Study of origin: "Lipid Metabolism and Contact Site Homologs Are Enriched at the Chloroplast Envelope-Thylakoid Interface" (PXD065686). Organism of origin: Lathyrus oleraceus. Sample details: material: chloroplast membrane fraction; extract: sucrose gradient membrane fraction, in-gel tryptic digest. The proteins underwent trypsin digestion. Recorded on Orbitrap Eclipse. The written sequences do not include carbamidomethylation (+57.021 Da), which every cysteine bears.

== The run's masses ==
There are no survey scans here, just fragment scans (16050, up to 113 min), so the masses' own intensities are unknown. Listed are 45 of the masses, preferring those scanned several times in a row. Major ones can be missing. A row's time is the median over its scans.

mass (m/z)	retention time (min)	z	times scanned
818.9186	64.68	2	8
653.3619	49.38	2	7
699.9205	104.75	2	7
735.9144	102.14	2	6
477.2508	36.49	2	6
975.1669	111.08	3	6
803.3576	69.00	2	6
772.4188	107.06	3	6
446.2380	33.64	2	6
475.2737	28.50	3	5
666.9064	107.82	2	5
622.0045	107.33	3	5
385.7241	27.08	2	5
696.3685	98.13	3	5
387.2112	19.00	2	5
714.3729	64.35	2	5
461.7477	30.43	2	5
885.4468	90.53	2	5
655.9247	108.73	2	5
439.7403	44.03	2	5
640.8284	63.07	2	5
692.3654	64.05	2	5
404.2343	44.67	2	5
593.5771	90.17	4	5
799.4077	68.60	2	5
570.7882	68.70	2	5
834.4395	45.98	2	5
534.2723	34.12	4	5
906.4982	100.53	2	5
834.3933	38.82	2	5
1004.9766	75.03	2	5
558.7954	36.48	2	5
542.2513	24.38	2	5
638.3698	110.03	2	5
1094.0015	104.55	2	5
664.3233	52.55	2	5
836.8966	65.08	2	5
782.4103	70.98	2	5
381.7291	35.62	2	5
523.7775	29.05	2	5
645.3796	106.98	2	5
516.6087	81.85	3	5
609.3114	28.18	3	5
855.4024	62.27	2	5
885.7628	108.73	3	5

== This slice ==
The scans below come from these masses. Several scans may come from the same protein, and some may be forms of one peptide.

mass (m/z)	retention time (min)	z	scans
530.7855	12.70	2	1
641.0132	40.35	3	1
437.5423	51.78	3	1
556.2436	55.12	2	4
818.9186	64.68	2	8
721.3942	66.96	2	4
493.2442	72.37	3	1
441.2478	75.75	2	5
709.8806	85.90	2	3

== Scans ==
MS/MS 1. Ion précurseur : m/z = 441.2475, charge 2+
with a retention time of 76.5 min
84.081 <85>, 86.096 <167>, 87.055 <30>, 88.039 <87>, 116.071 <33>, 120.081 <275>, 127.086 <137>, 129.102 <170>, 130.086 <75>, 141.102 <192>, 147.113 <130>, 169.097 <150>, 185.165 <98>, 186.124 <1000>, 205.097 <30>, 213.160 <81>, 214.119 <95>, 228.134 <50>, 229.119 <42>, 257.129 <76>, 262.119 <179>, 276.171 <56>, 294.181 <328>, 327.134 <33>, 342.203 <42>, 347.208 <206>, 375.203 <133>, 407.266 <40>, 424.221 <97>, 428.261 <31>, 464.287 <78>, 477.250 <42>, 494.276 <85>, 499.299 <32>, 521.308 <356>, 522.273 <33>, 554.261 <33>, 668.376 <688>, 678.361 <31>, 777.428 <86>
Ions assigned:
  84.081 Imm-K-NH3
  86.096 Imm-L/I
  87.055 a1
  120.081 Imm-F
  129.102 y1-H2O
  130.086 y1-NH3
  147.113 y1
  186.124 a2
  205.097 internal-FG
  214.119 b2
  228.134 internal-GGL
  262.119 internal-FGG
  276.171 y2-H2O
  294.181 y2
  375.203 internal-FGGL
  407.266 y3
  464.287 y4
  521.308 y5
  668.376 y6
Proposed peptides:
  NVFGGLFK | 99%

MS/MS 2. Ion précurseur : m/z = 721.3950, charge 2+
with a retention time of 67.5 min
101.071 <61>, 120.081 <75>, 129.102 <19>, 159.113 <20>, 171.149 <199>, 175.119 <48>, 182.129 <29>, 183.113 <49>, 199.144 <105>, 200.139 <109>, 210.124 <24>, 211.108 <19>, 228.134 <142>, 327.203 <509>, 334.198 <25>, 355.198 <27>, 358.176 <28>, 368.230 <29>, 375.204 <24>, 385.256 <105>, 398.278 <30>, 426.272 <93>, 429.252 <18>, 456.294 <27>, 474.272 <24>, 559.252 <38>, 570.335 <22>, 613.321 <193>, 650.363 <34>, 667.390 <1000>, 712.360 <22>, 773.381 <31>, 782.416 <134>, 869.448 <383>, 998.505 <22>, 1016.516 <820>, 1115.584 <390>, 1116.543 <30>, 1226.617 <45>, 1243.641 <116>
Ions assigned:
  101.071 Imm-Q
  120.081 Imm-F
  171.149 a2
  175.119 y1
  199.144 b2
  200.139 internal-VQ-CO
  228.134 internal-VQ
  327.203 b3
  334.198 y6 2+
  368.230 y3-NH3
  375.204 internal-QVF
  385.256 y3
  398.278 a4
  426.272 b4
  456.294 y4
  474.272 internal-VQVF
  570.335 y5
  613.321 y11-H2O 2+
  650.363 y6-NH3
  667.390 y6
  782.416 y7
  869.448 y8
  998.505 y9-H2O
  1016.516 y9
  1115.584 y10
  1226.617 y11-NH3
  1243.641 y11
Proposed peptides:
  VVQVFSDPNAPLR | 99%

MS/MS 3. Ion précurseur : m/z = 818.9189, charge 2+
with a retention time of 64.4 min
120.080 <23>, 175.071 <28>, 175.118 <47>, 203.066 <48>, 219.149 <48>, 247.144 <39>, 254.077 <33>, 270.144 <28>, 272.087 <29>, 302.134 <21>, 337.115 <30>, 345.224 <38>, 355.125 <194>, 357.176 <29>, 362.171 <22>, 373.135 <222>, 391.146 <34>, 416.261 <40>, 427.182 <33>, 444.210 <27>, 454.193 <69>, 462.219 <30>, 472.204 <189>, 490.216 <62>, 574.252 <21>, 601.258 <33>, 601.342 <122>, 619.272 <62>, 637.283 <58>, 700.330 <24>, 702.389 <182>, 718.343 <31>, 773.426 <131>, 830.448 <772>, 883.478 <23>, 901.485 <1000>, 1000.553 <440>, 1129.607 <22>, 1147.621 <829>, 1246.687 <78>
Ions assigned:
  120.080 Imm-F
  175.071 a2
  175.118 y1
  203.066 b2
  219.149 internal-VF-CO
  247.144 internal-VF
  272.087 b3-H2O
  345.224 y3
  373.135 b4-H2O
  391.146 b4
  416.261 y4
  462.219 a5
  472.204 b5-H2O
  490.216 b5
  601.342 y6
  619.272 b6-H2O
  637.283 b6
  702.389 y7
  718.343 b7-H2O
  773.426 y8
  830.448 y9
  883.478 y10-H2O
  901.485 y10
  1000.553 y11
  1129.607 y12-H2O
  1147.621 y12
  1246.687 y13
Proposed peptides:
  DSSTVFVAGATGQAGIR | 99%

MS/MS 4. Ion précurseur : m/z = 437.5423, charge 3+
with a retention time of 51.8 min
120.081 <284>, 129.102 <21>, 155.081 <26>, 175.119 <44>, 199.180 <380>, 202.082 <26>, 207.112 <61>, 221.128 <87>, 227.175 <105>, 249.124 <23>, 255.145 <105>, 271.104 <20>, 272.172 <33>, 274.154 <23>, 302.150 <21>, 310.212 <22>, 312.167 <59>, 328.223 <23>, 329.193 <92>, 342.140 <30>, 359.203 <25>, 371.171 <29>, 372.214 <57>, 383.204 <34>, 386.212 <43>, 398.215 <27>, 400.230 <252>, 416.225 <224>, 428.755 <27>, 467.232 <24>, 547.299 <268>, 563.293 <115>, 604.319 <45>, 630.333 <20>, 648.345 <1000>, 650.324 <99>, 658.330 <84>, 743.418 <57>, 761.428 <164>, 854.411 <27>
Ions assigned:
  120.081 Imm-F
  175.119 y1
  202.082 b2
  255.145 y2-NH3
  271.104 b3-H2O
  272.172 y2
  302.150 internal-PGF
  342.140 b4-H2O
  359.203 y3
  398.215 y4-H2O
  416.225 y4
  467.232 y9-H2O 2+
  563.293 y5
  650.324 y6
  854.411 y8
Proposed peptides:
  NSSAPGFSFGSPR | 99%
Further peaks fit a co-eluting peptide: LLTFAGPR [z=2] - b2 227.175, b3 328.223, y3 329.193, y4 400.230, y5 547.299, y6 648.345, y7 761.428

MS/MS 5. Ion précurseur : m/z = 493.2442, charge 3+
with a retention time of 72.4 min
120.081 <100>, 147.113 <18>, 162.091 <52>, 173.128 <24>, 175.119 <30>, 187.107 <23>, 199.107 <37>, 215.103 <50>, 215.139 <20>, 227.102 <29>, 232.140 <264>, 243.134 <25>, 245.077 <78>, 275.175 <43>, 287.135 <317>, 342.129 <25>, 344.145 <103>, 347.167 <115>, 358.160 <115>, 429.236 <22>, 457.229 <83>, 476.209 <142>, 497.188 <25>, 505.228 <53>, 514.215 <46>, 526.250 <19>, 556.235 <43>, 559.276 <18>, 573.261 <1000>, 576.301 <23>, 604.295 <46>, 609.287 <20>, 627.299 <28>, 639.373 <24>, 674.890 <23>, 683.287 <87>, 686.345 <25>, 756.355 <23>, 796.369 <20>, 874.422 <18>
Ions assigned:
  120.081 Imm-F
  175.119 y1
  187.107 a2
  199.107 internal-PE-CO
  215.103 b2
  215.139 internal-TI
  227.102 internal-PE
  232.140 y2
  243.134 internal-EL
  245.077 internal-DE
  287.135 y5 2+
  342.129 internal-PED
  344.145 b3
  347.167 y3
  358.160 internal-DEL
  429.236 a4
  457.229 b4
  476.209 y4
  505.228 internal-DELF
  556.235 y5-NH3
  559.276 y10-NH3 2+
  573.261 y5
  576.301 a5
  604.295 b5
  686.345 y6
  874.422 y8
Proposed peptides:
  VDELFSTIPEDGR | 99%

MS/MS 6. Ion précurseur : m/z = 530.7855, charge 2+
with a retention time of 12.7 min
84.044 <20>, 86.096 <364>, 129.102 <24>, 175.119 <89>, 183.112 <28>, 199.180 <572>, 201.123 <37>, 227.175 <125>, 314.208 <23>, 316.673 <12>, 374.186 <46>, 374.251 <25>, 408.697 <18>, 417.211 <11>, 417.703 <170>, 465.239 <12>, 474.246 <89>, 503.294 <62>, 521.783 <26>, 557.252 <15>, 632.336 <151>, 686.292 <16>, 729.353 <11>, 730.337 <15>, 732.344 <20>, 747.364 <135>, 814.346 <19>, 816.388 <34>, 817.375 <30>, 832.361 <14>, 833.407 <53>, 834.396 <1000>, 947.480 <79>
Ions assigned:
  84.044 Imm-E-H2O
  86.096 Imm-L/I
  175.119 y1
  183.112 internal-IS-H2O
  199.180 a2
  201.123 internal-IS
  227.175 b2
  314.208 b3
  316.673 y5 2+
  374.186 y6 2+
  374.251 y3
  408.697 y7-H2O 2+
  417.703 y7 2+
  465.239 y8-H2O 2+
  474.246 y8 2+
  503.294 y4
  521.783 precursor-H2O 2+
  632.336 y5
  729.353 y6-H2O
  730.337 y6-NH3
  747.364 y6
  816.388 y7-H2O
  817.375 y7-NH3
  834.396 y7
  947.480 y8
Proposed peptides:
  IISN(+0.98)EEAKR | 99%

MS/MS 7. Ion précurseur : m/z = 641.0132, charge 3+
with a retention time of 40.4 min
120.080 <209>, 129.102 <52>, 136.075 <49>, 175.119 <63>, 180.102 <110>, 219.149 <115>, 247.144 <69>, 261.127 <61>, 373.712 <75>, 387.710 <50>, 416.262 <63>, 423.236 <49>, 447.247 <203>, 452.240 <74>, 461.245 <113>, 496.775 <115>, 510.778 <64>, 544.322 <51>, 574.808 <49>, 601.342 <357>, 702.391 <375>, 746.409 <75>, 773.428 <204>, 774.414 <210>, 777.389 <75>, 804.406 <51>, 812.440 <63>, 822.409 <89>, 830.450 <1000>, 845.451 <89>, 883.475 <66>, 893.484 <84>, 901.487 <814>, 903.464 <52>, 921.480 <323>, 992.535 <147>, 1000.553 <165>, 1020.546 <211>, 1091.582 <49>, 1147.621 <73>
Compared with scan 3, this peptide measures about 284.19 Da heavier. Shared peaks include that scan's y4, y6, y7, y8, y9, y10, y11 and y12. Shifted by that mass: that scan's b5 to 774.414 (b7 here), b6 to 921.480 (b8 here).
Ions assigned:
  120.080 Imm-F
  175.119 y1
  219.149 internal-VF-CO
  247.144 internal-VF
  387.710 b7 2+
  416.262 y4
  452.240 b8-H2O 2+
  461.245 b8 2+
  510.778 b9 2+
  544.322 y5
  574.808 b11 2+
  601.342 y6
  702.391 y7
  773.428 y8
  774.414 b7
  812.440 y9-H2O
  830.450 y9
  883.475 y10-H2O
  893.484 a8
  901.487 y10
  903.464 b8-H2O
  921.480 b8
  1000.553 y11
  1020.546 b9
  1091.582 b10
  1147.621 y12
Proposed peptides:
  RKDSSTVFVAGATGQAGIR | 99%

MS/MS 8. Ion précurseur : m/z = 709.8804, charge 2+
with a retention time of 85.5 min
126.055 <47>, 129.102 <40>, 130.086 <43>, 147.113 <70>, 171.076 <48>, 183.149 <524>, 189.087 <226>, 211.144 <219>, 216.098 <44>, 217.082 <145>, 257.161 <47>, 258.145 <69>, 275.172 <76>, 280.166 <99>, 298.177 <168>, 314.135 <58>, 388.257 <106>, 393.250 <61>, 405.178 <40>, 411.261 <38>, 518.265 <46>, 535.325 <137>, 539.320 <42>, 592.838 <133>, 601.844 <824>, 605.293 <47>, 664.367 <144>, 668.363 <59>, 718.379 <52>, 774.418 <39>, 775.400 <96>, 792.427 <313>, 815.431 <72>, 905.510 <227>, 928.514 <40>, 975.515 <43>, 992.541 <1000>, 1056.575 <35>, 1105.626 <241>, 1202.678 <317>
Ions assigned:
  129.102 y1-H2O
  130.086 y1-NH3
  147.113 y1
  183.149 internal-PL-CO
  189.087 a2
  211.144 internal-PL
  217.082 b2
  257.161 y2-H2O
  258.145 y2-NH3
  275.172 y2
  280.166 internal-PLS-H2O
  298.177 internal-PLS
  314.135 b3
  388.257 y3
  405.178 internal-QEF
  411.261 internal-PLSI
  518.265 internal-IQEF
  535.325 y4
  539.320 internal-PLSIQ
  592.838 y10-H2O 2+
  601.844 y10 2+
  664.367 y5
  668.363 internal-PLSIQE
  774.418 y6-H2O
  775.400 y6-NH3
  792.427 y6
  905.510 y7
  975.515 y8-NH3
  992.541 y8
  1105.626 y9
  1202.678 y10
Proposed peptides:
  SQ(+0.98)PLSIQEFLQK | 98%

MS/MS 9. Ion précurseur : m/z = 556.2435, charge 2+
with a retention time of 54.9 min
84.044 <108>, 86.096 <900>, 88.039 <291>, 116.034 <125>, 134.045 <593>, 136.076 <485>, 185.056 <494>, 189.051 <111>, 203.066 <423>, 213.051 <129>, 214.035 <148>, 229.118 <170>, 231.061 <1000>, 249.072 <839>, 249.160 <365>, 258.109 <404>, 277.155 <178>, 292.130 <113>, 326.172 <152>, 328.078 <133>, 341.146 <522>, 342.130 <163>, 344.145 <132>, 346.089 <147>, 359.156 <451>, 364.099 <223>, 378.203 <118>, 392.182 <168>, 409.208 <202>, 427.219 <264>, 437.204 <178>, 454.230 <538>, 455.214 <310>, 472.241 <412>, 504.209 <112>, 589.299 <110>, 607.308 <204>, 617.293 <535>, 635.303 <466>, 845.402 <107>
Ions assigned:
  84.044 Imm-E-H2O
  86.096 Imm-L/I
  88.039 Imm-D
  116.034 y1-H2O
  134.045 y1
  136.076 Imm-Y
  229.118 internal-ID
  231.061 y2-H2O
  249.072 y2
  249.160 internal-IY-CO
  258.109 b2
  277.155 internal-IY
  341.146 b3-H2O
  342.130 b3-NH3
  344.145 internal-IDD
  346.089 y3-H2O
  359.156 b3
  364.099 y3
  378.203 internal-TIY
  392.182 internal-YID
  454.230 b4-H2O
  455.214 b4-NH3
  472.241 b4
  607.308 a5
  617.293 b5-H2O
  635.303 b5
  845.402 b7-H2O
Proposed peptides:
  QETIYIDDD | 99%

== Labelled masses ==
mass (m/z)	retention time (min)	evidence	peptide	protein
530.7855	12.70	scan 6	IISN(+0.98)EEAKR	NAD(P)-binding domain-containing protein (A0A9D4ZZT6)
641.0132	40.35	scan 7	RKDSSTVFVAGATGQAGIR	NAD(P)-binding domain-containing protein (A0A9D4ZZT6)
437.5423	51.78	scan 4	NSSAPGFSFGSPR	NAD(P)-binding domain-containing protein (A0A9D4ZZT6)
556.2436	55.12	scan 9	QETIYIDDD	NAD(P)-binding domain-containing protein (A0A9D4ZZT6)
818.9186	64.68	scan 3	DSSTVFVAGATGQAGIR	NAD(P)-binding domain-containing protein (A0A9D4ZZT6)
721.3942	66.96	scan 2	VVQVFSDPNAPLR	NAD(P)-binding domain-containing protein (A0A9D4ZZT6)
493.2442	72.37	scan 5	VDELFSTIPEDGR	NAD(P)-binding domain-containing protein (A0A9D4ZZT6)
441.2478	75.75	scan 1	NVFGGLFK	NAD(P)-binding domain-containing protein (A0A9D4ZZT6)
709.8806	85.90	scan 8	SQ(+0.98)PLSIQEFLQK	NAD(P)-binding domain-containing protein (A0A9D4ZZT6)

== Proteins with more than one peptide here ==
- Scans 1, 2, 3, 4, 5, 6, 7, 8 and 9: 9 peptides of NAD(P)-binding domain-containing protein (KIW84_075688, A0A9D4ZZT6). These scans cover residues 92-123, 157-165, 254-265, 330-342, 344-356 and 487-503 of its 503 residues.